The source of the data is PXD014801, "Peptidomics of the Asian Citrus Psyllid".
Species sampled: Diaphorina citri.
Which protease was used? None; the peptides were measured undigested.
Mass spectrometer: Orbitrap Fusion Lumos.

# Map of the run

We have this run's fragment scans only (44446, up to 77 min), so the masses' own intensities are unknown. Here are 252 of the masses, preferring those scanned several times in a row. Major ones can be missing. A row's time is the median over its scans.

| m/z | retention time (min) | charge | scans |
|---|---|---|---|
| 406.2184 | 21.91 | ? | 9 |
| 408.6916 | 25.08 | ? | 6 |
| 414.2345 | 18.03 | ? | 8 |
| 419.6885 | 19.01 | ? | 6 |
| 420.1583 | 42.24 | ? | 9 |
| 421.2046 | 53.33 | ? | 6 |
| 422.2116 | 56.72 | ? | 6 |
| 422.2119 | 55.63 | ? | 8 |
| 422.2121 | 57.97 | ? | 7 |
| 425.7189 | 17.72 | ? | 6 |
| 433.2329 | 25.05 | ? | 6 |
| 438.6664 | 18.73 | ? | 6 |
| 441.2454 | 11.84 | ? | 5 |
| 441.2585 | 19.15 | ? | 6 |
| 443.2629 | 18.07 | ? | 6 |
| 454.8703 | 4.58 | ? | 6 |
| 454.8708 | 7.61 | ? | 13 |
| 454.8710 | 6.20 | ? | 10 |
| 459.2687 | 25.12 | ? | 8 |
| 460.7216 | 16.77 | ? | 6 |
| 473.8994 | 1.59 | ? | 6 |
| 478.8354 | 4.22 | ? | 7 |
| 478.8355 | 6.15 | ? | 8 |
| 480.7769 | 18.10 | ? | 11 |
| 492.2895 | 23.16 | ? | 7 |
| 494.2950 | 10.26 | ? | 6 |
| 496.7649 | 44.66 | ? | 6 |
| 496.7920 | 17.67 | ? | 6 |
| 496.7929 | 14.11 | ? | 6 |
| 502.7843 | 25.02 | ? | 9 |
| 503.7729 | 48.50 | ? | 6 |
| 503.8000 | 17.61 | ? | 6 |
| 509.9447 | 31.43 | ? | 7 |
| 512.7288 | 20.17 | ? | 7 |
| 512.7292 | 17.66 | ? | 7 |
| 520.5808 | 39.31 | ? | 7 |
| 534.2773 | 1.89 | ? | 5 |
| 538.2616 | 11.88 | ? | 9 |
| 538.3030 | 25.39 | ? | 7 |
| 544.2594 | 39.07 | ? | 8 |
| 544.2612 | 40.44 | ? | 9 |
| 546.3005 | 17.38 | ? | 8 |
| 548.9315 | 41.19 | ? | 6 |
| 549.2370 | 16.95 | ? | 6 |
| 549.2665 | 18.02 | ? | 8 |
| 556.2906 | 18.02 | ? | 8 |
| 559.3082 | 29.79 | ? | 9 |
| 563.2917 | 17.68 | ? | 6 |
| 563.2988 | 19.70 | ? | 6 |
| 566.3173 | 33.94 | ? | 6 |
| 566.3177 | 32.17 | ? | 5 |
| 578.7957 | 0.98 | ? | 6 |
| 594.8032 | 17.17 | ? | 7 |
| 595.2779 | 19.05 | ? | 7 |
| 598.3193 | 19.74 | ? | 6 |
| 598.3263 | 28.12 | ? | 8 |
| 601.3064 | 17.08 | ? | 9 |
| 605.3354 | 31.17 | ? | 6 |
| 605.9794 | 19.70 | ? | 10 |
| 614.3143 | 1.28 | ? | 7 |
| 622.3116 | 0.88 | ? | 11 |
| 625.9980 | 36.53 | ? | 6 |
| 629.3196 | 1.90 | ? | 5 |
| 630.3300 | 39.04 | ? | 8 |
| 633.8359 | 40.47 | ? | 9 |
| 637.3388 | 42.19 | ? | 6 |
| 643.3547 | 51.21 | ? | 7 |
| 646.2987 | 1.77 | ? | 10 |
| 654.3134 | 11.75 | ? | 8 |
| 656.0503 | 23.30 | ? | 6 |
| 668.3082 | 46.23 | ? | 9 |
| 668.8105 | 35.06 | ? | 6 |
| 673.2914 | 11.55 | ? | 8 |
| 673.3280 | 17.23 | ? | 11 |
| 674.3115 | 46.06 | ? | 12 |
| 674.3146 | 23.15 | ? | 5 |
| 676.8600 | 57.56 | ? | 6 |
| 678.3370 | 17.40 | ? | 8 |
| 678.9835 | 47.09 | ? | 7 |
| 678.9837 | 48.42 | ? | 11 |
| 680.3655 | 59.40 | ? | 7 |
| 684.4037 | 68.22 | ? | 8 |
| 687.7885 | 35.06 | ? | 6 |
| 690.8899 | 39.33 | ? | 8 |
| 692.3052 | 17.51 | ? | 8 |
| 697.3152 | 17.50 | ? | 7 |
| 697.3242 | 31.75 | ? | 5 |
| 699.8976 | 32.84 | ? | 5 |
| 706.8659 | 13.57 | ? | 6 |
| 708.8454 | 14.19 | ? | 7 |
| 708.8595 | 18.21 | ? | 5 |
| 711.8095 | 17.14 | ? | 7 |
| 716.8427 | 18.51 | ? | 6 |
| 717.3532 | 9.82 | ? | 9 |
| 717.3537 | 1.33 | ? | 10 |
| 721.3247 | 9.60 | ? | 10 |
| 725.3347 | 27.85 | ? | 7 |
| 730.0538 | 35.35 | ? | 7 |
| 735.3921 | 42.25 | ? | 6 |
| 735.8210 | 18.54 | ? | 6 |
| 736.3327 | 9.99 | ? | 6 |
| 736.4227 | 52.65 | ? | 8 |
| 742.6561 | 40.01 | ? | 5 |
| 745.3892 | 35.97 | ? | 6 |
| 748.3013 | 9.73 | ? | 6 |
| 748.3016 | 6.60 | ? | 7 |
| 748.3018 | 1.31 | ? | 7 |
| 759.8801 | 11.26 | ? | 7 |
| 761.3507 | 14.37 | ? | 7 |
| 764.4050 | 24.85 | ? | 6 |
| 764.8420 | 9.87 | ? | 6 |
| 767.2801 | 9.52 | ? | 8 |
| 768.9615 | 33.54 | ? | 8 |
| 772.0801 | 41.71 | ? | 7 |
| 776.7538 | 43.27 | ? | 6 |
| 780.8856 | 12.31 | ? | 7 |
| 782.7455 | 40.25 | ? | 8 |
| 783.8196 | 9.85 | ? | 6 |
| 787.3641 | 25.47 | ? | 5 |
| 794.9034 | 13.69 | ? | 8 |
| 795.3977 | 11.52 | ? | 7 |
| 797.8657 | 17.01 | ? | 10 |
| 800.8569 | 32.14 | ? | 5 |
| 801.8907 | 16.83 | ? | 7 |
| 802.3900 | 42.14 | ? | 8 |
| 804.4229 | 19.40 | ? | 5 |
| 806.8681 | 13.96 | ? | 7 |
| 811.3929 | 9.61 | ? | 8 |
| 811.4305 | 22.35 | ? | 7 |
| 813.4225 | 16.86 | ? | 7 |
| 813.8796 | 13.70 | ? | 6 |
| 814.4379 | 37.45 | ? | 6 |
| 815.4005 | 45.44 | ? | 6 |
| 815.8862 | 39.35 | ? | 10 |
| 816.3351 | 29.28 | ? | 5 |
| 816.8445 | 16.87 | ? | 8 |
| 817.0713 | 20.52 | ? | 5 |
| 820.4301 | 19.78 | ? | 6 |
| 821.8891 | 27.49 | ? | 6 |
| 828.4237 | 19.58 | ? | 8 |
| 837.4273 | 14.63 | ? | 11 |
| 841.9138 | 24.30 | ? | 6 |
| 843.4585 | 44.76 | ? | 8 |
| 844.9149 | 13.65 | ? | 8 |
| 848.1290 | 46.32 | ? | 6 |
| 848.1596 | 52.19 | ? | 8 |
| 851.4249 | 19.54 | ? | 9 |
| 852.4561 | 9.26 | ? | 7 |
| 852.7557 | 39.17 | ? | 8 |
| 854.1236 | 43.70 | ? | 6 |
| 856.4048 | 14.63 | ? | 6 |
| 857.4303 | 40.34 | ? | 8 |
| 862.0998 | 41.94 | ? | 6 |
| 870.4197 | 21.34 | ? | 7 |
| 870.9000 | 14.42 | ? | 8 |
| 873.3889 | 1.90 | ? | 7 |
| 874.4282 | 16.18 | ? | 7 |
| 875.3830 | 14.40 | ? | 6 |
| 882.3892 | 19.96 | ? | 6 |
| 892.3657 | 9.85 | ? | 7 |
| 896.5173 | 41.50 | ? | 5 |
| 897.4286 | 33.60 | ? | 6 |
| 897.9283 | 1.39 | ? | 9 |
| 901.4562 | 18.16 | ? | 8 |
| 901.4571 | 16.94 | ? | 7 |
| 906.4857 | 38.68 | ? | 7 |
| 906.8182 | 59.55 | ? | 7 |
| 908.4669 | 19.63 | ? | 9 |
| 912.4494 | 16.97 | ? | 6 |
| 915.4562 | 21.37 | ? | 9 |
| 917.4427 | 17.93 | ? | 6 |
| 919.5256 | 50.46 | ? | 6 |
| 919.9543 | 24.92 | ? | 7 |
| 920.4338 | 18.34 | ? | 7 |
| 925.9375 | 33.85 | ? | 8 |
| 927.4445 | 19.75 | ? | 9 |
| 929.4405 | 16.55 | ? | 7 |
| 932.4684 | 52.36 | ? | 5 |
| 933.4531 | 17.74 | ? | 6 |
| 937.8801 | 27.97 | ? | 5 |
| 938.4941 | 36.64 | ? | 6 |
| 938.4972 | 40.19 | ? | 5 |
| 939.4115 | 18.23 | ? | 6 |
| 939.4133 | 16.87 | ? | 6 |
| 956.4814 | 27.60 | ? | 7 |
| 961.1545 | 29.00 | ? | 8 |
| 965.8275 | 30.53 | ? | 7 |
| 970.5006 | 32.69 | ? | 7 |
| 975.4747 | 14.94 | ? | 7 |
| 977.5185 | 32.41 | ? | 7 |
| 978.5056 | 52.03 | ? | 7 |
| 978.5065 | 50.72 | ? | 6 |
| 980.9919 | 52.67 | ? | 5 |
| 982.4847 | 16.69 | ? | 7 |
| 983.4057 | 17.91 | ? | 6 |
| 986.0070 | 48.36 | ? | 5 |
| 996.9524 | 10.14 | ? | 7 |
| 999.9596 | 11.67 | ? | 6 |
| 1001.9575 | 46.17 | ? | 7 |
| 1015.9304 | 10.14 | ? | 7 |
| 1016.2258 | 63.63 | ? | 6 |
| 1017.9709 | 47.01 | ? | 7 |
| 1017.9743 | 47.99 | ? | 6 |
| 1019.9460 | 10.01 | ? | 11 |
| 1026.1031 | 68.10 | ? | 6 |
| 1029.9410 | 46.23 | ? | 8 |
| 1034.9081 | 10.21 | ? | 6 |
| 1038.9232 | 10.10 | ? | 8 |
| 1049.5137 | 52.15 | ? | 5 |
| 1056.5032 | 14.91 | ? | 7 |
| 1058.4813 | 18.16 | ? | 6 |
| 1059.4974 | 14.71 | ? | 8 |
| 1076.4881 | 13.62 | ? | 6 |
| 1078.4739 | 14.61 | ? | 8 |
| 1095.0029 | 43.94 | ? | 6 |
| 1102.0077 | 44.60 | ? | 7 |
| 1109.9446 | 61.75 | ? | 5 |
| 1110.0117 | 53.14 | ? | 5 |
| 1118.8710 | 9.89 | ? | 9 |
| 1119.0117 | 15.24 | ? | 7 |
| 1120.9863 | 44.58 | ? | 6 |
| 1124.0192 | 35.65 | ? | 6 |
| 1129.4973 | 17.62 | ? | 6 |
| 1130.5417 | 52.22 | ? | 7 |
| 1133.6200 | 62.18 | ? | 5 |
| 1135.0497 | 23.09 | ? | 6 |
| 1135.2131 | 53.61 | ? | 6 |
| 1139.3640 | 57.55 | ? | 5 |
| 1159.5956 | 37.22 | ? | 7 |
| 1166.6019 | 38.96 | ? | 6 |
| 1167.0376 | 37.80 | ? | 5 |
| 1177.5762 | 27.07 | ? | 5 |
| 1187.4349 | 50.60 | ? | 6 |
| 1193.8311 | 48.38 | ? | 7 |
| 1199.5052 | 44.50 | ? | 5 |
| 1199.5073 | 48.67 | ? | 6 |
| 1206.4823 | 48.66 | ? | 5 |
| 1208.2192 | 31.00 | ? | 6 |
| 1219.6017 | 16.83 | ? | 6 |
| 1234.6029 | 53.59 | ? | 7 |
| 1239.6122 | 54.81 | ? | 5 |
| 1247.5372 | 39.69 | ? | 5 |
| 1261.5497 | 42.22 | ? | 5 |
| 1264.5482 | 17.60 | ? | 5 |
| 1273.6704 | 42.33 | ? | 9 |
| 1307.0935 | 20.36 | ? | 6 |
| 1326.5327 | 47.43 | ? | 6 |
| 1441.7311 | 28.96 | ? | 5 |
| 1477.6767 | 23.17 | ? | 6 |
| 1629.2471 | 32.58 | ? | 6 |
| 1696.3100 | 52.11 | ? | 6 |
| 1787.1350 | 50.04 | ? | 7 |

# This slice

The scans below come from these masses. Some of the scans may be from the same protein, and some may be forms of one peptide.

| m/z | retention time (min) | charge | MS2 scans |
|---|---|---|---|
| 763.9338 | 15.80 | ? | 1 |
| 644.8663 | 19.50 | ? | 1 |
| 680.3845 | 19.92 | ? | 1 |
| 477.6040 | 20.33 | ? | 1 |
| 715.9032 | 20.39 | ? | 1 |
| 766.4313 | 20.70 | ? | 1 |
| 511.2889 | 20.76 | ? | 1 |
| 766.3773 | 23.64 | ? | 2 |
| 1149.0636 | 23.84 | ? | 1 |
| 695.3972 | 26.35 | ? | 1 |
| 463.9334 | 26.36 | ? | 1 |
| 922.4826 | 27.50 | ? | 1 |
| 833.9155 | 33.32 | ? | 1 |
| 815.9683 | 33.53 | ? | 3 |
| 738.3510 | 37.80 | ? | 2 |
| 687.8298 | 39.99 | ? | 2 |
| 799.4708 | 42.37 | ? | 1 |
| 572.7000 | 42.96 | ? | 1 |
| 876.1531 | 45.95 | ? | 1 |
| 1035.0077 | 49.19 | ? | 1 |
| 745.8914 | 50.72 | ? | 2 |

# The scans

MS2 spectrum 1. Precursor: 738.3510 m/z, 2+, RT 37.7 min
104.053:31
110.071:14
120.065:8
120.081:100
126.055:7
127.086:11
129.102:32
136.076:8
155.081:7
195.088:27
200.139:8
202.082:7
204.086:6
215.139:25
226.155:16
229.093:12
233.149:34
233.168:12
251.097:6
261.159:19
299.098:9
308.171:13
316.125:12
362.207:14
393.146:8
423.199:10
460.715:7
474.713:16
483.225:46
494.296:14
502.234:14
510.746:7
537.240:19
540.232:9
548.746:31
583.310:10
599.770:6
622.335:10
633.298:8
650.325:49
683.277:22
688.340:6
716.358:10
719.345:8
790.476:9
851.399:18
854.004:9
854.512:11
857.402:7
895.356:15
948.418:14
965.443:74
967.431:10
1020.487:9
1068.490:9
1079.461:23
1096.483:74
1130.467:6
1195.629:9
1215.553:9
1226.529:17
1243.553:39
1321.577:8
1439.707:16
Labelled peaks: 104.053 (immonium M), 110.071 (immonium H), 120.065 (y1), 120.081 (immonium F), 195.088 (b2), 202.082 (int(SN)), 215.139 (y2-H2O), 229.093 (int(NN)), 233.149 (y2), 261.159 (int(FL)), 308.171 (b3), 316.125 (int(SNN)), 362.207 (y3-H2O), 423.199 (b4), 474.713 (b9-NH3 2+), 483.225 (b9 2+), 537.240 (b5), 540.232 (b10-NH3 2+), 548.746 (b10 2+), 633.298 (b6-NH3), 650.325 (b6), 719.345 (b7-H2O), 851.399 (b8), 948.418 (b9-NH3), 965.443 (b9), 1068.490 (a10), 1079.461 (b10-NH3), 1096.483 (b10), 1215.553 (a11), 1226.529 (b11-NH3), 1243.553 (b11)
Candidate sequences:
* GHLDNISNNMFLT, 99%
Protein: Aconitate hydratase, mitochondrial (LOC103510188, A0A3Q0IZI1)

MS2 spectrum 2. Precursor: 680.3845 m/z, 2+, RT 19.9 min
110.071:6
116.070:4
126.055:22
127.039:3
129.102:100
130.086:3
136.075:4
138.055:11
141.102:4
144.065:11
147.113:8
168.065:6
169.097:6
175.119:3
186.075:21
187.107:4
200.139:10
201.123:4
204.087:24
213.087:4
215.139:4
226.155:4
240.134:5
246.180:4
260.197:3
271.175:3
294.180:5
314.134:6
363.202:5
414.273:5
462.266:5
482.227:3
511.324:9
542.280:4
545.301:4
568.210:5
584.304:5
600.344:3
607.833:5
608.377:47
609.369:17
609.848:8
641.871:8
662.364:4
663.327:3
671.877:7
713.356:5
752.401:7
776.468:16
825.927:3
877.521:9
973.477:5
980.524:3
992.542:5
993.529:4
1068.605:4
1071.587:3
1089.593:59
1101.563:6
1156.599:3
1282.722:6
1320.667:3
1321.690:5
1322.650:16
Labelled peaks: 129.102 (y1-H2O), 130.086 (y1-NH3), 147.113 (y1), 246.180 (y2), 271.175 (b3), 314.134 (int(PDT)), 363.202 (int(PAPP)), 414.273 (y4), 482.227 (int(PDTPA)), 511.324 (y5), 545.301 (y11 2+), 584.304 (b6), 600.344 (y12-H2O 2+), 608.377 (y6), 671.877 (prec-NH3 2+), 752.401 (b8), 776.468 (y8), 877.521 (y9), 992.542 (y10), 1071.587 (y11-H2O), 1089.593 (y11)
Candidate sequences:
* AAKPDTPAPPPAVK, 99%
Protein: Nucleolin (LOC103513769, A0A3Q0J7K5)

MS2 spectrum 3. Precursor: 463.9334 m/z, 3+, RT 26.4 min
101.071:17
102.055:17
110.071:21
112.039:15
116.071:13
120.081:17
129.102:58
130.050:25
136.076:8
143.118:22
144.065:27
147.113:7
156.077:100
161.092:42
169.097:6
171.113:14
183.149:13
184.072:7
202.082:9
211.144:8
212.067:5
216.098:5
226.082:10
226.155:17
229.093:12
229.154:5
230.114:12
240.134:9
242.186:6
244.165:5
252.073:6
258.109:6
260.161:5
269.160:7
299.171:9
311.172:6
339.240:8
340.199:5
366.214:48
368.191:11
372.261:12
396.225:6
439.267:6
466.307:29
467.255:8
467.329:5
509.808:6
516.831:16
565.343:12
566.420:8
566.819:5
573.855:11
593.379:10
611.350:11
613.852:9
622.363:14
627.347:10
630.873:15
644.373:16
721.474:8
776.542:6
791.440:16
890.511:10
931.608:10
Labelled peaks: 102.055 (a1), 110.071 (immonium H), 130.050 (b1), 156.077 (y1), 216.098 (a2), 226.082 (b2-H2O), 269.160 (y2), 339.240 (int(PLK)), 366.214 (y3), 466.307 (y8 2+), 516.831 (y9 2+), 565.343 (y10-NH3 2+), 573.855 (y10 2+), 593.379 (y5), 622.363 (y11-NH3 2+), 630.873 (y11 2+), 721.474 (y6), 931.608 (y8)
Candidate sequences:
* (+42.01)-SNNTPLKKVPIH, 99%
Protein: dihydropyrimidinase (LOC103509550, A0A1S3D1S6)

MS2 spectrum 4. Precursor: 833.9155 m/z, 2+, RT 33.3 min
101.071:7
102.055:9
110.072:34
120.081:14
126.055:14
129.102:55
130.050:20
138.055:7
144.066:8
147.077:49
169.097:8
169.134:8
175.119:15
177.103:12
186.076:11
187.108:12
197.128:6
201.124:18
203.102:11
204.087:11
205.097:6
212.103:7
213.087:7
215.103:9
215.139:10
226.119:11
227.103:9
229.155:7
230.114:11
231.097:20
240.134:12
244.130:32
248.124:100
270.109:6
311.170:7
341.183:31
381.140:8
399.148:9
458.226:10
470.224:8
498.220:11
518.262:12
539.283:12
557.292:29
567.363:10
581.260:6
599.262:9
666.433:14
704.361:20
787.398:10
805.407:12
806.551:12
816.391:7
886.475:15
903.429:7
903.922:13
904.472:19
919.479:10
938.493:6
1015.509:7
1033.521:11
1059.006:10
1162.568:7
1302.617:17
Labelled peaks: 101.071 (immonium Q), 102.055 (immonium E), 120.081 (immonium F), 130.050 (y1-NH3), 147.077 (y1), 187.108 (a2), 201.124 (int(TV)), 215.103 (b2), 230.114 (y2-H2O), 231.097 (y2-NH3), 244.130 (int(DK)), 248.124 (y2), 458.226 (b4), 539.283 (b5-H2O), 557.292 (b5), 704.361 (b6), 787.398 (b7-H2O), 805.407 (b7), 886.475 (b8-H2O), 904.472 (b8), 1015.509 (b9-H2O), 1033.521 (b9), 1162.568 (b10), 1302.617 (b12-H2O)
Candidate sequences:
* DVDKVFTVEEGTVTQ, 99%
Protein: Facilitated trehalose transporter Tret1-like (LOC103507639, A0A1S4E9Z1)

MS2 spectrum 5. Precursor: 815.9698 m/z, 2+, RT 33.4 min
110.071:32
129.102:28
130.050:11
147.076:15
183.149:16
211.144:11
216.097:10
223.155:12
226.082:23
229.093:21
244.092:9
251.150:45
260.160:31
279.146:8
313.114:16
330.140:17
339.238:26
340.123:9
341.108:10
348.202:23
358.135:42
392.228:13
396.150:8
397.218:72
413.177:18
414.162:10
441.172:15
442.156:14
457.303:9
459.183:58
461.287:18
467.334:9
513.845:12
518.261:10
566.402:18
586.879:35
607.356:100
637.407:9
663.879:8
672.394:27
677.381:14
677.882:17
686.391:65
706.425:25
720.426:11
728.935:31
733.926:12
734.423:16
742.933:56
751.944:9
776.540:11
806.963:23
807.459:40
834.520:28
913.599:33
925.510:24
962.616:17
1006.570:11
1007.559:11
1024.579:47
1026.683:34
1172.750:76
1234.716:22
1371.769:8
Against scan 3, the neutral mass is about 241.15 Da heavier. The peaks in common include that scan's b1. Shifted by that mass: that scan's y1 to 397.218 (y3 here), y3 to 607.356 (y5 here), y5 to 834.520 (y7 here), y6 to 962.616 (y8 here), y8 to 1172.750 (y10 here).
Labelled peaks: 110.071 (immonium H), 130.050 (b1), 147.076 (y1), 183.149 (int(PL-CO)), 211.144 (int(PL)), 216.097 (a2), 223.155 (int(IH-CO)), 226.082 (b2-H2O), 229.093 (int(NN)), 244.092 (b2), 251.150 (int(IH)), 260.160 (y2), 330.140 (a3), 339.238 (int(PLK)), 340.123 (b3-H2O), 341.108 (b3-NH3), 348.202 (int(PIH)), 358.135 (b3), 397.218 (y3), 441.172 (b4-H2O), 442.156 (b4-NH3), 459.183 (b4), 461.287 (int(PIHL)), 467.334 (int(PLKK)), 566.402 (int(PLKKV)), 586.879 (y10 2+), 607.356 (y5), 637.407 (y11 2+), 677.381 (b12-H2O 2+), 677.882 (b12-NH3 2+), 686.391 (b12 2+), 706.425 (y6), 733.926 (b13-H2O 2+), 734.423 (b13-NH3 2+), 742.933 (b13 2+), 806.963 (prec-H2O 2+), 807.459 (prec-NH3 2+), 834.520 (y7), 925.510 (b8), 962.616 (y8), 1006.570 (b9-H2O), 1007.559 (b9-NH3), 1024.579 (b9), 1172.750 (y10), 1234.716 (b11), 1371.769 (b12)
Candidate sequences:
* (+42.01)-SNNTPLKKVPIHLQ, 99%
Protein: dihydropyrimidinase (LOC103509550, A0A1S3D1S6)

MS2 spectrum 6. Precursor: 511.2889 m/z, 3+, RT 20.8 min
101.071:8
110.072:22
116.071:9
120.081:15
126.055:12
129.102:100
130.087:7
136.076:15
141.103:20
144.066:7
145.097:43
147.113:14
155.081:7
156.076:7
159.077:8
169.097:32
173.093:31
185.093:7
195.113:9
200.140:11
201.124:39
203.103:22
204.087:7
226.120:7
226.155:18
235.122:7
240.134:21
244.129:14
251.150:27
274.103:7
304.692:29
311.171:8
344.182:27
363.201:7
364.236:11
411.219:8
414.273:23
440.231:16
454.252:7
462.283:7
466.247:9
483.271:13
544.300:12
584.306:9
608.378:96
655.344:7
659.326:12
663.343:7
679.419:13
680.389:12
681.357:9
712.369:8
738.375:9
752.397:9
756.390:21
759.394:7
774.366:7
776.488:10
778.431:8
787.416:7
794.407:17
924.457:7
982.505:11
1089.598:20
Relative to scan 2, this peptide measures about 172.09 Da heavier. Shared peaks include scan 2's y1, y4, y6 and y11. Moved by the same mass: scan 2's b6 to 756.390 (b8 here).
Labelled peaks: 129.102 (y1-H2O), 130.087 (y1-NH3), 145.097 (a2), 147.113 (y1), 155.081 (b2-H2O), 173.093 (b2), 226.120 (b3-H2O), 244.129 (b3), 304.692 (y6 2+), 363.201 (int(PAPP)), 414.273 (y4), 608.378 (y6), 655.344 (b7), 679.419 (y7), 680.389 (y14 2+), 738.375 (b8-H2O), 756.390 (b8), 1089.598 (y11)
Candidate sequences:
* TAAAKPDTPAPPPAVK, 99%
Protein: Nucleolin (LOC103513769, A0A3Q0J7K5)

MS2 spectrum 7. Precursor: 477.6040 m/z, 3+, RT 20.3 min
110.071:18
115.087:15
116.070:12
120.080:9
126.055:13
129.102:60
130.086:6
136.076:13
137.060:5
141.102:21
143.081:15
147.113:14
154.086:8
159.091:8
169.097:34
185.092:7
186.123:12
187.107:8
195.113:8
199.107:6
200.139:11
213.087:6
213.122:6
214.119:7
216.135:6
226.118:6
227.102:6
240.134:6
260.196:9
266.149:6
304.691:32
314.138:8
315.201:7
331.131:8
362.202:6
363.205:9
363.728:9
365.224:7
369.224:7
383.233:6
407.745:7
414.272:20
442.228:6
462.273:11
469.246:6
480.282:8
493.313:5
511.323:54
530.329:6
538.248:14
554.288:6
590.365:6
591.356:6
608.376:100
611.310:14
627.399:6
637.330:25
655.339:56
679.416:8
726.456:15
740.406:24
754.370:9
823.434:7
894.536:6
Relative to scan 2, the neutral mass is about 71.04 Da heavier. The peaks in common include scan 2's y1, y4, y5 and y6. Shifted by that mass: scan 2's b6 to 655.339 (b7 here), b8 to 823.434 (b9 here).
Labelled peaks: 115.087 (a2), 129.102 (y1-H2O), 130.086 (y1-NH3), 141.102 (int(PA-CO)), 143.081 (b2), 147.113 (y1), 169.097 (int(PA)), 185.092 (int(PD-CO)), 186.123 (a3), 195.113 (int(PP)), 199.107 (int(TP)), 200.139 (int(AK)), 213.087 (int(PD)), 214.119 (b3), 266.149 (int(PAP)), 304.691 (y6 2+), 363.205 (int(PAPP)), 414.272 (y4), 442.228 (int(KPDT)), 462.273 (int(PPPAV)), 511.323 (y5), 554.288 (b6), 591.356 (y6-NH3), 608.376 (y6), 637.330 (b7-H2O), 655.339 (b7), 679.416 (y7), 823.434 (b9)
Candidate sequences:
* AAAKPDTPAPPPAVK, 99%
Protein: Nucleolin (LOC103513769, A0A3Q0J7K5)

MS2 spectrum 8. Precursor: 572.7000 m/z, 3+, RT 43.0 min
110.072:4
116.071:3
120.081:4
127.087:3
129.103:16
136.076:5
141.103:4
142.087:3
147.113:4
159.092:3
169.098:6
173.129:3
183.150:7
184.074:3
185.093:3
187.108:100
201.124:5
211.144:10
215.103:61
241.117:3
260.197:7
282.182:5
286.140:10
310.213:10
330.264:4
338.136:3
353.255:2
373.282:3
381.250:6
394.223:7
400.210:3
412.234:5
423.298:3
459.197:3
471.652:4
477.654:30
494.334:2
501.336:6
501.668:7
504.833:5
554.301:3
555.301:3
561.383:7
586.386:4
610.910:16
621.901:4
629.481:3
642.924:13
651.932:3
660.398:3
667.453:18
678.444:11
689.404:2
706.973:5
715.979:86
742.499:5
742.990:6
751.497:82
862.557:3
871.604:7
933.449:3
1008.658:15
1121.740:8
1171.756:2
Labelled peaks: 110.072 (immonium H), 129.103 (y1-H2O), 141.103 (int(AP-CO)), 147.113 (y1), 169.098 (int(AP)), 183.150 (int(PL-CO)), 187.108 (a2), 211.144 (int(PL)), 215.103 (b2), 260.197 (y2), 282.182 (int(APL)), 286.140 (b3), 310.213 (int(PLV)), 373.282 (y3), 381.250 (int(VAPL)), 423.298 (int(PLVI)), 477.654 (y12 3+), 501.336 (y13 3+), 501.668 (y13 3+ isotope), 504.833 (y8 2+), 610.910 (y10 2+), 667.453 (y11 2+), 689.404 (int(PLVIHE)), 706.973 (y12-H2O 2+), 715.979 (y12 2+), 742.499 (y13-H2O 2+), 742.990 (y13-NH3 2+), 751.497 (y13 2+), 871.604 (y7), 1008.658 (y8), 1121.740 (y9)
Candidate sequences:
* DVAPLVIHEIKKIIK, 99%
Protein: Uncharacterized protein LOC103513455 (LOC103513455, A0A1S3D8G3)

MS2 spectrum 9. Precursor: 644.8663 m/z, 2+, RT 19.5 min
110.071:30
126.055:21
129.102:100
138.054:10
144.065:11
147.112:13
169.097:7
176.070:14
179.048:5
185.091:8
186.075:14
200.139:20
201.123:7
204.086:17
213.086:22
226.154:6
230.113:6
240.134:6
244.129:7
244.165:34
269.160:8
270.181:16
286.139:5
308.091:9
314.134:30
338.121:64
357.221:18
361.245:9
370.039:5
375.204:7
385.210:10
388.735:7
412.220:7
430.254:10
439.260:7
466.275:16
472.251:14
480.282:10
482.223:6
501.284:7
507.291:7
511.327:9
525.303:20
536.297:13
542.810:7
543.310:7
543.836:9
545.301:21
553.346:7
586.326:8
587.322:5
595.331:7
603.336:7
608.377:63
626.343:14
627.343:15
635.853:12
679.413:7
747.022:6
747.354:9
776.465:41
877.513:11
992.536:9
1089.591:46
Relative to scan 2, the neutral mass is about 71.04 Da lighter. Shared peaks include that scan's y1, y5, y6, y8, y9, y10, y11 and y11 2+. Moved by the same mass: scan 2's b3 to 200.139 (b2 here).
Labelled peaks: 129.102 (y1-H2O), 147.112 (y1), 200.139 (b2), 314.134 (int(PDT)), 388.735 (y8 2+), 412.220 (b4), 430.254 (y9-H2O 2+), 439.260 (y9 2+), 482.223 (int(PDTPA)), 511.327 (y5), 536.297 (y11-H2O 2+), 545.301 (y11 2+), 608.377 (y6), 679.413 (y7), 776.465 (y8), 877.513 (y9), 992.536 (y10), 1089.591 (y11)
Candidate sequences:
* AKPDTPAPPPAVK, 99%
Protein: Nucleolin (LOC103513769, A0A3Q0J7K5)

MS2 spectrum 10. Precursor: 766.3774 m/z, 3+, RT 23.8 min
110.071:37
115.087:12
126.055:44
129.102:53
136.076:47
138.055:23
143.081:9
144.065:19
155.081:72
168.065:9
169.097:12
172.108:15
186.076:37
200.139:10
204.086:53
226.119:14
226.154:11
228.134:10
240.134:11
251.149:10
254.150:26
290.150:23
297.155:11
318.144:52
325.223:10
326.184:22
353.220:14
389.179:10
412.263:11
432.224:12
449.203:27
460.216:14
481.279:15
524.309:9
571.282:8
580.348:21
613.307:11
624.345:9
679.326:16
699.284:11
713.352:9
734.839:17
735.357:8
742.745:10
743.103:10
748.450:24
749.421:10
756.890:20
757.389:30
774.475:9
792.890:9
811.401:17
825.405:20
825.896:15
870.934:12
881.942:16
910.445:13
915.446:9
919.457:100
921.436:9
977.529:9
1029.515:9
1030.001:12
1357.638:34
Labelled peaks: 110.071 (immonium H), 115.087 (a2), 136.076 (immonium Y), 143.081 (b2), 226.119 (int(APG)), 240.134 (b3), 254.150 (int(PGV)), 297.155 (b4), 318.144 (int(PGY)), 326.184 (y3), 353.220 (int(PGVV)), 389.179 (int(APGY)), 432.224 (a5), 460.216 (b5), 481.279 (int(PGVVQ)), 679.326 (y12 2+), 713.352 (b8), 734.839 (y13-NH3 2+), 757.389 (b15 2+), 792.890 (b16 2+), 870.934 (y16 2+), 910.445 (y17-H2O 2+), 919.457 (y17 2+), 921.436 (y8), 1029.515 (y19 2+), 1357.638 (y12)
Candidate sequences:
* AAPGYPGVVQPTHTHAYSHHLG, 99%
Protein: Uncharacterized protein LOC103514701 (LOC103514701, A0A1S3DAI4)

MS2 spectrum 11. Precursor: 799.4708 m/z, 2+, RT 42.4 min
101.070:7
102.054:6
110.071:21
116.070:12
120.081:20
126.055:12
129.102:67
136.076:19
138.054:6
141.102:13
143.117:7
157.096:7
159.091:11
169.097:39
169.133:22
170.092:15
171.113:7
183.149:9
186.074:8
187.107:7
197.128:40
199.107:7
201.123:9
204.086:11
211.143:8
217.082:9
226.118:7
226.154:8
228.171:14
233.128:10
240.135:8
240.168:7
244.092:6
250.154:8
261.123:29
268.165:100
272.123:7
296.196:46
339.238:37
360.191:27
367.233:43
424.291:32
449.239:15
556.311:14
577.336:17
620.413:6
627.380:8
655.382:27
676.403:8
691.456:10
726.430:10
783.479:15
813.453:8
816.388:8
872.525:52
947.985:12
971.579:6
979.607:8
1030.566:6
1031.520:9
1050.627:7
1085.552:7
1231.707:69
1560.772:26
Labelled peaks: 136.076 (immonium Y), 141.102 (a2), 169.097 (b2), 240.168 (a3), 250.154 (b3-H2O), 268.165 (b3), 296.196 (int(PVV)), 339.238 (a4), 360.191 (int(VPY)), 367.233 (b4), 424.291 (int(PVVK)), 449.239 (y4), 556.311 (int(PVVPY)), 577.336 (y5), 620.413 (int(PVVKPV)), 655.382 (int(PVVPYV)), 676.403 (y6), 872.525 (y8), 1231.707 (y11)
Candidate sequences:
* APVVPYVPVVKPVAY, 99%
Protein: Extensin-1-like (LOC103511705, A0A1S3D574)

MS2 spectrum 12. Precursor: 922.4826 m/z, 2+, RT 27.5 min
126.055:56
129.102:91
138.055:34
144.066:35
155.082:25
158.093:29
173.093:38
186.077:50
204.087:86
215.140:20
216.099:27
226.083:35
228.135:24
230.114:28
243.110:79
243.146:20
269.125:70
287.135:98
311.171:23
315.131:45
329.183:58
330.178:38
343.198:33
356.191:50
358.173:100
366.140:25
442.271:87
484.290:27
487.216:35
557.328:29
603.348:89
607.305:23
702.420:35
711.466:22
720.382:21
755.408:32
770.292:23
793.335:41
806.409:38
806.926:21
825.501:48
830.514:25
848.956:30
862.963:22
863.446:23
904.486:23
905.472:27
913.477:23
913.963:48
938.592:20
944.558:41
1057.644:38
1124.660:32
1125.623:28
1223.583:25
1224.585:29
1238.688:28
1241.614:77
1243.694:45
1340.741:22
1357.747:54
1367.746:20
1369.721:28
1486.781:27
Labelled peaks: 155.082 (b2-H2O), 173.093 (b2), 215.140 (y2-H2O), 216.099 (int(TN)), 228.135 (int(LN)), 243.110 (int(NQ)), 243.146 (int(NK)), 269.125 (b3-H2O), 287.135 (b3), 315.131 (int(NAE)), 330.178 (a4), 343.198 (y3-H2O), 358.173 (b4), 484.290 (int(KNQL)), 487.216 (b5), 603.348 (y5), 702.420 (y6), 770.292 (b8-NH3), 806.409 (b15 2+), 830.514 (y7), 862.963 (b16 2+), 913.477 (prec-H2O 2+), 913.963 (prec-NH3 2+), 944.558 (y8), 1057.644 (y9), 1224.585 (b12-NH3), 1241.614 (b12), 1243.694 (y11), 1357.747 (y12), 1369.721 (b13), 1486.781 (y13)
Candidate sequences:
* ATNAENGELNKVKNQLT, 99%
Protein: Aconitate hydratase, mitochondrial (LOC103510188, A0A3Q0IZI1)

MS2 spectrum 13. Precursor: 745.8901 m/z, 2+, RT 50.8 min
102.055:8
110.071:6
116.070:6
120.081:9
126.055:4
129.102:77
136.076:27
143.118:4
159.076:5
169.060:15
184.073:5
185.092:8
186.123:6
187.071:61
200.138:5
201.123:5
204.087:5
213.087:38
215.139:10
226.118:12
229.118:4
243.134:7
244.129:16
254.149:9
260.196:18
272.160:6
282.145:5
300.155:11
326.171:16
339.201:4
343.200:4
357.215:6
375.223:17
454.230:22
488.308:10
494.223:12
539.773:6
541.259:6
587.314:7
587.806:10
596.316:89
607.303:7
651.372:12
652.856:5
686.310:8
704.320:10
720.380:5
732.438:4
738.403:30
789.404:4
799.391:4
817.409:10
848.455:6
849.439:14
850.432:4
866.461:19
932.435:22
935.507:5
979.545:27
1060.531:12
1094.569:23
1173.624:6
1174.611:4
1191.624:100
Labelled peaks: 102.055 (a1), 136.076 (immonium Y), 159.076 (a2), 169.060 (b2-H2O), 185.092 (int(PD-CO)), 187.071 (b2), 201.123 (int(DL-CO)), 213.087 (int(PD)), 229.118 (int(DL)), 244.129 (int(DK)), 260.196 (y2), 272.160 (a3), 282.145 (b3-H2O), 300.155 (b3), 326.171 (int(LPD)), 357.215 (y3-H2O), 375.223 (y3), 454.230 (int(PDLQ)), 488.308 (y4), 494.223 (b5-H2O), 541.259 (int(PDLQS)), 587.314 (y10-H2O 2+), 587.806 (y10-NH3 2+), 596.316 (y10 2+), 607.303 (b6-H2O), 651.372 (y5), 652.856 (y11 2+), 704.320 (int(PDLQSY)), 738.403 (y6), 848.455 (y7-H2O), 849.439 (y7-NH3), 866.461 (y7), 979.545 (y8), 1094.569 (y9), 1173.624 (y10-H2O), 1191.624 (y10)
Candidate sequences:
* EGLPDLQSYLDKL, 99%
Protein: Translation elongation factor 2 (LOC103518196, A0A1S3DI48)

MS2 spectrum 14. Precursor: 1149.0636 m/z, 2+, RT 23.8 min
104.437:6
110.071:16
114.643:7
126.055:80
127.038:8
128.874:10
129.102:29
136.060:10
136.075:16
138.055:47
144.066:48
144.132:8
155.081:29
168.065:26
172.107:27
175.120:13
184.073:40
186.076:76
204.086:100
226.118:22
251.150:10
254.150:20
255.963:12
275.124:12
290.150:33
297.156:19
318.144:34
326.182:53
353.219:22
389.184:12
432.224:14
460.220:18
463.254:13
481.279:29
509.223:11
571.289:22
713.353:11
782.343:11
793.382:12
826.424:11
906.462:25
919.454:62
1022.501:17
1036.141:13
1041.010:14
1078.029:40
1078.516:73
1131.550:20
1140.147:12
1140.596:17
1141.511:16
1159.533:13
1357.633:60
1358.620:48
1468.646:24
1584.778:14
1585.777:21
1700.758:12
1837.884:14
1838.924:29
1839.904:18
Same neutral mass as scan 10, in a different charge state and at about the same time. The peaks in common include that scan's b4, b5, b8, y3, y12 and y17 2+.
Labelled peaks: 110.071 (immonium H), 136.075 (immonium Y), 226.118 (int(APG)), 254.150 (int(PGV)), 297.156 (b4), 318.144 (int(PGY)), 326.182 (y3), 353.219 (int(PGVV)), 432.224 (a5), 460.220 (b5), 481.279 (int(PGVVQ)), 713.353 (b8), 919.454 (y17 2+), 1078.029 (y20 2+), 1141.511 (y10-H2O), 1159.533 (y10), 1357.633 (y12), 1468.646 (y13-NH3), 1584.778 (b16), 1585.777 (b16 isotope), 1837.884 (y17)
Candidate sequences:
* AAPGYPGVVQPTHTHAYSHHLG, 90%
Protein: Uncharacterized protein LOC103514701 (LOC103514701, A0A1S3DAI4)

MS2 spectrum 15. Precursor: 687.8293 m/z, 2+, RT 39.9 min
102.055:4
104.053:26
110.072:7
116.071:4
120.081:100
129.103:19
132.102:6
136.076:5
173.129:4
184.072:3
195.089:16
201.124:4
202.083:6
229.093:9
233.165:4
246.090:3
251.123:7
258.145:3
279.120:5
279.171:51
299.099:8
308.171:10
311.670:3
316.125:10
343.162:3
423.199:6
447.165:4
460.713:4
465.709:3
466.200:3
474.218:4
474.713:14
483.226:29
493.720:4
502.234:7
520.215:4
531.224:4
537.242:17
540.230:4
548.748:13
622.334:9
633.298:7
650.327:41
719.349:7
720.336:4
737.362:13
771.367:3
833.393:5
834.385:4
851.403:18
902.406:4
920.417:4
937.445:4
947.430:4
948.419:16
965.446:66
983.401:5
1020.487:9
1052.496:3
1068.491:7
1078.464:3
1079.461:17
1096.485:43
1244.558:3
Compared with scan 1, the neutral mass is about 101.04 Da lighter. The peaks in common include that scan's b4, b5, b6, b8, b9, b9 2+, b10 and b10 2+. Moved by the same mass: scan 1's y2 to 132.102 (y1 here).
Labelled peaks: 104.053 (immonium M), 110.072 (immonium H), 120.081 (immonium F), 132.102 (y1), 173.129 (int(IS-CO)), 184.072 (int(SN-H2O)), 195.089 (b2), 201.124 (int(IS)), 202.083 (int(SN)), 229.093 (int(NN)), 246.090 (int(NM)), 279.171 (y2), 308.171 (b3), 316.125 (int(SNN)), 343.162 (int(LDN)), 423.199 (b4), 447.165 (int(SNNM)), 474.218 (b9-H2O 2+), 474.713 (b9-NH3 2+), 483.226 (b9 2+), 520.215 (b5-NH3), 537.242 (b5), 540.230 (b10-NH3 2+), 548.748 (b10 2+), 622.334 (a6), 633.298 (b6-NH3), 650.327 (b6), 719.349 (b7-H2O), 720.336 (b7-NH3), 737.362 (b7), 833.393 (b8-H2O), 851.403 (b8), 937.445 (a9), 947.430 (b9-H2O), 948.419 (b9-NH3), 965.446 (b9), 1068.491 (a10), 1079.461 (b10-NH3), 1096.485 (b10)
Candidate sequences:
* GHLDNISNNMFL, 99%
Protein: Aconitate hydratase, mitochondrial (LOC103510188, A0A3Q0IZI1)

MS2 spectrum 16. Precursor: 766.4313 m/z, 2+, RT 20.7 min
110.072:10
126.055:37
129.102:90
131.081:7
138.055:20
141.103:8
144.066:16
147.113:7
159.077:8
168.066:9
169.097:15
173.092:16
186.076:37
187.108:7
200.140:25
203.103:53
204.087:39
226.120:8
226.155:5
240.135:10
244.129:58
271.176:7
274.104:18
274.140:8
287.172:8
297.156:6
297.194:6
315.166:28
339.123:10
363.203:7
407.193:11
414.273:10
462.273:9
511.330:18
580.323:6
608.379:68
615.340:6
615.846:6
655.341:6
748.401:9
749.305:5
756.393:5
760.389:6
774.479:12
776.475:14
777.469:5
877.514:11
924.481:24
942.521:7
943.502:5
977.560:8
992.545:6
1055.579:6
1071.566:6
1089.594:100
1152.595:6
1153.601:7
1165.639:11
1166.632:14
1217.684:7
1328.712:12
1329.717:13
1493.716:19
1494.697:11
The same neutral mass as scan 6, in a different charge state and at about the same time. Recurring here: that scan's b2, b3, b7, b8, y1, y4, y6 and y11.
Labelled peaks: 129.102 (y1-H2O), 147.113 (y1), 173.092 (b2), 226.120 (b3-H2O), 244.129 (b3), 271.176 (int(AAK)), 287.172 (a4), 297.156 (b4-H2O), 297.194 (int(AKP)), 315.166 (b4), 363.203 (int(PAPP)), 414.273 (y4), 462.273 (int(PPPAV)), 511.330 (y5), 608.379 (y6), 655.341 (b7), 756.393 (b8), 776.475 (y8), 877.514 (y9), 924.481 (b10), 992.545 (y10), 1089.594 (y11), 1217.684 (y12)
Candidate sequences:
* TAAAKPDTPAPPPAVK, 99%
Protein: Nucleolin (LOC103513769, A0A3Q0J7K5)

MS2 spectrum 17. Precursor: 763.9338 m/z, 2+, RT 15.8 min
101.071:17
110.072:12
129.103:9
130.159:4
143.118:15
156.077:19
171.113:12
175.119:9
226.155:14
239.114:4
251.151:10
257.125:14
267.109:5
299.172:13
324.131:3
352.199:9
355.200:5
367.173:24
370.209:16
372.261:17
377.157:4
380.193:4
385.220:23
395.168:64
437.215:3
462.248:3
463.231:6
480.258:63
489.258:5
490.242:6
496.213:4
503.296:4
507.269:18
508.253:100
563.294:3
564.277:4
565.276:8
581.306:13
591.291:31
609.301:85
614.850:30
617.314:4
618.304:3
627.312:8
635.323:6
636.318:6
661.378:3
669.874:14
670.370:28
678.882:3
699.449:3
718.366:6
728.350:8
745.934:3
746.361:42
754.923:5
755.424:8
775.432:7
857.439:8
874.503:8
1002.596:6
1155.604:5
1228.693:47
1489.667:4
Labelled peaks: 101.071 (immonium Q), 129.103 (y1-H2O), 143.118 (a2), 171.113 (b2), 299.172 (b3), 355.200 (int(PEK)), 372.261 (y3), 614.850 (y11 2+), 669.874 (y12-H2O 2+), 670.370 (y12-NH3 2+), 678.882 (y12 2+), 754.923 (prec-H2O 2+), 755.424 (prec-NH3 2+), 775.432 (y7), 874.503 (y8), 1002.596 (y9), 1155.604 (b11), 1228.693 (y11)
Candidate sequences:
* GIQPEKVNTSTPKK, 99%
Protein: Protein FAM210B, mitochondrial-like (LOC103517254, A0A1S3DGG3)

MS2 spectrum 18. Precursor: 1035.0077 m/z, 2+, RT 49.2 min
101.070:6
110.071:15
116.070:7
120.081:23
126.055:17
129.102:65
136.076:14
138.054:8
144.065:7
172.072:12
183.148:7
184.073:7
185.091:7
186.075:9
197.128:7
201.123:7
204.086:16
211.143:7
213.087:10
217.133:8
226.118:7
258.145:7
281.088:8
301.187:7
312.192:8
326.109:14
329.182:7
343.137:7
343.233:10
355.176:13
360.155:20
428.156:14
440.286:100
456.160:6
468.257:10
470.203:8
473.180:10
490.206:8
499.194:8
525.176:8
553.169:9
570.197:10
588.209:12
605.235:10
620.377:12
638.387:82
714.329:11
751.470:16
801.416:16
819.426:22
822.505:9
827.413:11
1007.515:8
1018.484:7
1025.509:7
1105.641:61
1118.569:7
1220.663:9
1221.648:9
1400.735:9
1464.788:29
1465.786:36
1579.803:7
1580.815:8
Labelled peaks: 120.081 (immonium F), 129.102 (y1-H2O), 172.072 (b2), 183.148 (int(IP-CO)), 185.091 (int(DP-CO)), 197.128 (int(PV)), 211.143 (int(IP)), 213.087 (int(DP)), 312.192 (int(IPT)), 326.109 (b4-NH3), 343.137 (b4), 343.233 (y3), 355.176 (int(PWA)), 360.155 (int(FDP)), 440.286 (y4), 468.257 (int(PWAI)), 470.203 (int(DPWA)), 473.180 (b5-NH3), 490.206 (b5), 588.209 (b6-NH3), 605.235 (b6), 620.377 (y6-H2O), 638.387 (y6), 751.470 (y7), 822.505 (y8), 1105.641 (y10), 1220.663 (y11), 1464.788 (y13), 1465.786 (y13 isotope), 1579.803 (y14), 1580.815 (y14 isotope)
Candidate sequences:
* GNGNFDPFDPWAIPTPPVK, 99%
Protein: Endophilin-A (LOC103510242, A0A3Q0J0A9)

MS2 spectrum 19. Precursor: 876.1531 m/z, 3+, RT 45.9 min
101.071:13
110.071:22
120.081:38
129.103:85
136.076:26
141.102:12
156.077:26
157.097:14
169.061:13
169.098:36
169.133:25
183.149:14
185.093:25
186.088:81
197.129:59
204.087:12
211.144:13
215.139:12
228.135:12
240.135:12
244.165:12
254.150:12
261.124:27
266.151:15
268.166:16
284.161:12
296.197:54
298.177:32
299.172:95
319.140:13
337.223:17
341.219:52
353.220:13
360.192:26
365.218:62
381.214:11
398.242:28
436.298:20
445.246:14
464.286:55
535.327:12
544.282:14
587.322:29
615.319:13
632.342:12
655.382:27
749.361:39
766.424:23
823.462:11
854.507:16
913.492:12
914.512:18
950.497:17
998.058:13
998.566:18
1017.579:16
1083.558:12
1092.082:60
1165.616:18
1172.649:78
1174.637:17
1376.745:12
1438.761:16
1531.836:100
Labelled peaks: 110.071 (immonium H), 136.076 (immonium Y), 156.077 (y1), 169.061 (b2-NH3), 186.088 (b2), 240.135 (int(APA)), 266.151 (int(PAP)), 268.166 (int(APV)), 296.197 (int(PVV)), 299.172 (b3), 319.140 (y2), 360.192 (int(VPY)), 365.218 (int(PAPV)), 381.214 (b4-NH3), 398.242 (b4), 464.286 (int(PAPVV)), 544.282 (b5-NH3), 615.319 (b6-NH3), 632.342 (b6), 655.382 (int(PVVPYV)), 749.361 (y6), 766.424 (y13 2+), 998.058 (y18 2+), 998.566 (y18 2+ isotope), 1172.649 (y10), 1531.836 (y13)
Candidate sequences:
* ANLVYAPAPVVPYVPVVKPVAYYH, 90%
Protein: Extensin-1-like (LOC103511705, A0A1S3D574)

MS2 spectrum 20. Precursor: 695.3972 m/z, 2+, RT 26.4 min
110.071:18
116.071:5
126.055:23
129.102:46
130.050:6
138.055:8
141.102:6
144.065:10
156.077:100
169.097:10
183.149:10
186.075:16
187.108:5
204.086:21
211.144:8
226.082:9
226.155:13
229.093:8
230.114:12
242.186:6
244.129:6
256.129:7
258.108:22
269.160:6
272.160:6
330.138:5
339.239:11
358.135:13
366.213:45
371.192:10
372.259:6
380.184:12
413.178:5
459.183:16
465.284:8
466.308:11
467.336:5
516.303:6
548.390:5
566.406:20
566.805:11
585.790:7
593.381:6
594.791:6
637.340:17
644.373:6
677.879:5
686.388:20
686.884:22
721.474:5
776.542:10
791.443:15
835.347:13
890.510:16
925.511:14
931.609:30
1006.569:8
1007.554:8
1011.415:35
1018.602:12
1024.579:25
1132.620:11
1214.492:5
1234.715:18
Same neutral mass as scan 3, in a different charge state and at about the same time. Shared peaks include that scan's b1, y1, y2, y3, y5, y6, y8 and y8 2+.
Labelled peaks: 110.071 (immonium H), 130.050 (b1), 156.077 (y1), 183.149 (int(PL-CO)), 211.144 (int(PL)), 226.082 (b2-H2O), 229.093 (int(NN)), 242.186 (int(LK)), 269.160 (y2), 330.138 (a3), 339.239 (int(PLK)), 358.135 (b3), 366.213 (y3), 459.183 (b4), 465.284 (y4), 466.308 (y8 2+), 467.336 (int(PLKK)), 566.406 (int(PLKKV)), 593.381 (y5), 686.388 (prec-H2O 2+), 686.884 (prec-NH3 2+), 721.474 (y6), 925.511 (b8), 931.609 (y8), 1006.569 (b9-H2O), 1007.554 (b9-NH3), 1024.579 (b9), 1234.715 (b11)
Candidate sequences:
* (+42.01)-SNNTPLKKVPIH, 99%
Protein: dihydropyrimidinase (LOC103509550, A0A1S3D1S6)

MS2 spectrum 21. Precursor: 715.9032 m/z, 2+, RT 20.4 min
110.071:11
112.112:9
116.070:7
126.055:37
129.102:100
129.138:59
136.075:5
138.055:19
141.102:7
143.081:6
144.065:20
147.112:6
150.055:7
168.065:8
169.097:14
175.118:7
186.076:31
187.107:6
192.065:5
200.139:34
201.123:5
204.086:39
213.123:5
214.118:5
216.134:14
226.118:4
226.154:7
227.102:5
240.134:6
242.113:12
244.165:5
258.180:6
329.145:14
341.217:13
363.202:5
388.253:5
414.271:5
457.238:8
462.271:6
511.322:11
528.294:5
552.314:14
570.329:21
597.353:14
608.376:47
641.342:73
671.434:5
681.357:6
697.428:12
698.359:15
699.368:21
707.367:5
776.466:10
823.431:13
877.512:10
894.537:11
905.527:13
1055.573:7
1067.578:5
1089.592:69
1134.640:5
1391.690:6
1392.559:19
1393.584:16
Same neutral mass as scan 7, in a different charge state and at about the same time. The peaks in common include that scan's b2, b3, b9, y1, y4, y5 and y6.
Labelled peaks: 129.102 (y1-H2O), 143.081 (b2), 147.112 (y1), 214.118 (b3), 414.271 (y4), 511.322 (y5), 608.376 (y6), 776.466 (y8), 823.431 (b9), 877.512 (y9), 1089.592 (y11)
Candidate sequences:
* AAAKPDTPAPPPAVK, 99%
Protein: Nucleolin (LOC103513769, A0A3Q0J7K5)

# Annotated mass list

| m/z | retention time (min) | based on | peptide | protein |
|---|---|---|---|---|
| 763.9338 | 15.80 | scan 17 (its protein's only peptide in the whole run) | GIQPEKVNTSTPKK | Protein FAM210B, mitochondrial-like (A0A1S3DGG3) (rests on one peptide) |
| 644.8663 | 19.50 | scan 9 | AKPDTPAPPPAVK | Nucleolin (A0A3Q0J7K5) |
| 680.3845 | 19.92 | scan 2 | AAKPDTPAPPPAVK | Nucleolin (A0A3Q0J7K5) |
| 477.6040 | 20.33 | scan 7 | AAAKPDTPAPPPAVK | Nucleolin (A0A3Q0J7K5) |
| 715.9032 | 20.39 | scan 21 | AAAKPDTPAPPPAVK | Nucleolin (A0A3Q0J7K5) |
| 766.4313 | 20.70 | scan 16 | TAAAKPDTPAPPPAVK | Nucleolin (A0A3Q0J7K5) |
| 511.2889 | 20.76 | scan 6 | TAAAKPDTPAPPPAVK | Nucleolin (A0A3Q0J7K5) |
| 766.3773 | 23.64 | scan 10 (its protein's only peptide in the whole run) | AAPGYPGVVQPTHTHAYSHHLG | Uncharacterized protein LOC103514701 (A0A1S3DAI4) (rests on one peptide) |
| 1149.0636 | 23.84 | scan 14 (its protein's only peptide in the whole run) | AAPGYPGVVQPTHTHAYSHHLG | Uncharacterized protein LOC103514701 (A0A1S3DAI4) (rests on one peptide) |
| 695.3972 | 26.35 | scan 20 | (+42.01)-SNNTPLKKVPIH | dihydropyrimidinase (A0A1S3D1S6) |
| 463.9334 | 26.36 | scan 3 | (+42.01)-SNNTPLKKVPIH | dihydropyrimidinase (A0A1S3D1S6) |
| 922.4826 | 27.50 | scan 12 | ATNAENGELNKVKNQLT | Aconitate hydratase, mitochondrial (A0A3Q0IZI1) |
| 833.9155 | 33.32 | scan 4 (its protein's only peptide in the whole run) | DVDKVFTVEEGTVTQ | Facilitated trehalose transporter Tret1-like (A0A1S4E9Z1) (rests on one peptide) |
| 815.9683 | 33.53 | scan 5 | (+42.01)-SNNTPLKKVPIHLQ | dihydropyrimidinase (A0A1S3D1S6) |
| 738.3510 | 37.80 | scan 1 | GHLDNISNNMFLT | Aconitate hydratase, mitochondrial (A0A3Q0IZI1) |
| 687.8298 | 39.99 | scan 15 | GHLDNISNNMFL | Aconitate hydratase, mitochondrial (A0A3Q0IZI1) |
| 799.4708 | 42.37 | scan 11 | APVVPYVPVVKPVAY | Extensin-1-like (A0A1S3D574) |
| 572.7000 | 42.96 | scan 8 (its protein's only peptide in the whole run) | DVAPLVIHEIKKIIK | Uncharacterized protein LOC103513455 (A0A1S3D8G3) (rests on one peptide) |
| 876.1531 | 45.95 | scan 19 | ANLVYAPAPVVPYVPVVKPVAYYH | Extensin-1-like (A0A1S3D574) |
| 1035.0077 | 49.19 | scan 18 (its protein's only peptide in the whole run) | GNGNFDPFDPWAIPTPPVK | Endophilin-A (A0A3Q0J0A9) (rests on one peptide) |
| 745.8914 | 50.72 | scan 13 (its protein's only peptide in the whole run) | EGLPDLQSYLDKL | Translation elongation factor 2 (A0A1S3DI48) (rests on one peptide) |

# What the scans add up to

- Scans 1, 12 and 15: 3 peptides of Aconitate hydratase, mitochondrial (LOC103510188, A0A3Q0IZI1). These scans cover residues 614-643 of its 788 residues.
- Scans 2, 6, 7, 9, 16 and 21: 4 peptides of Nucleolin (LOC103513769, A0A3Q0J7K5). These scans cover residues 49-64 of its 157 residues.
- Scans 3, 5 and 20: 2 peptides of dihydropyrimidinase (LOC103509550, A0A1S3D1S6). These scans cover residues 2-15 of its 597 residues.
- Scans 11 and 19: 2 peptides of Extensin-1-like (LOC103511705, A0A1S3D574). These scans cover residues 105-128 of its 128 residues.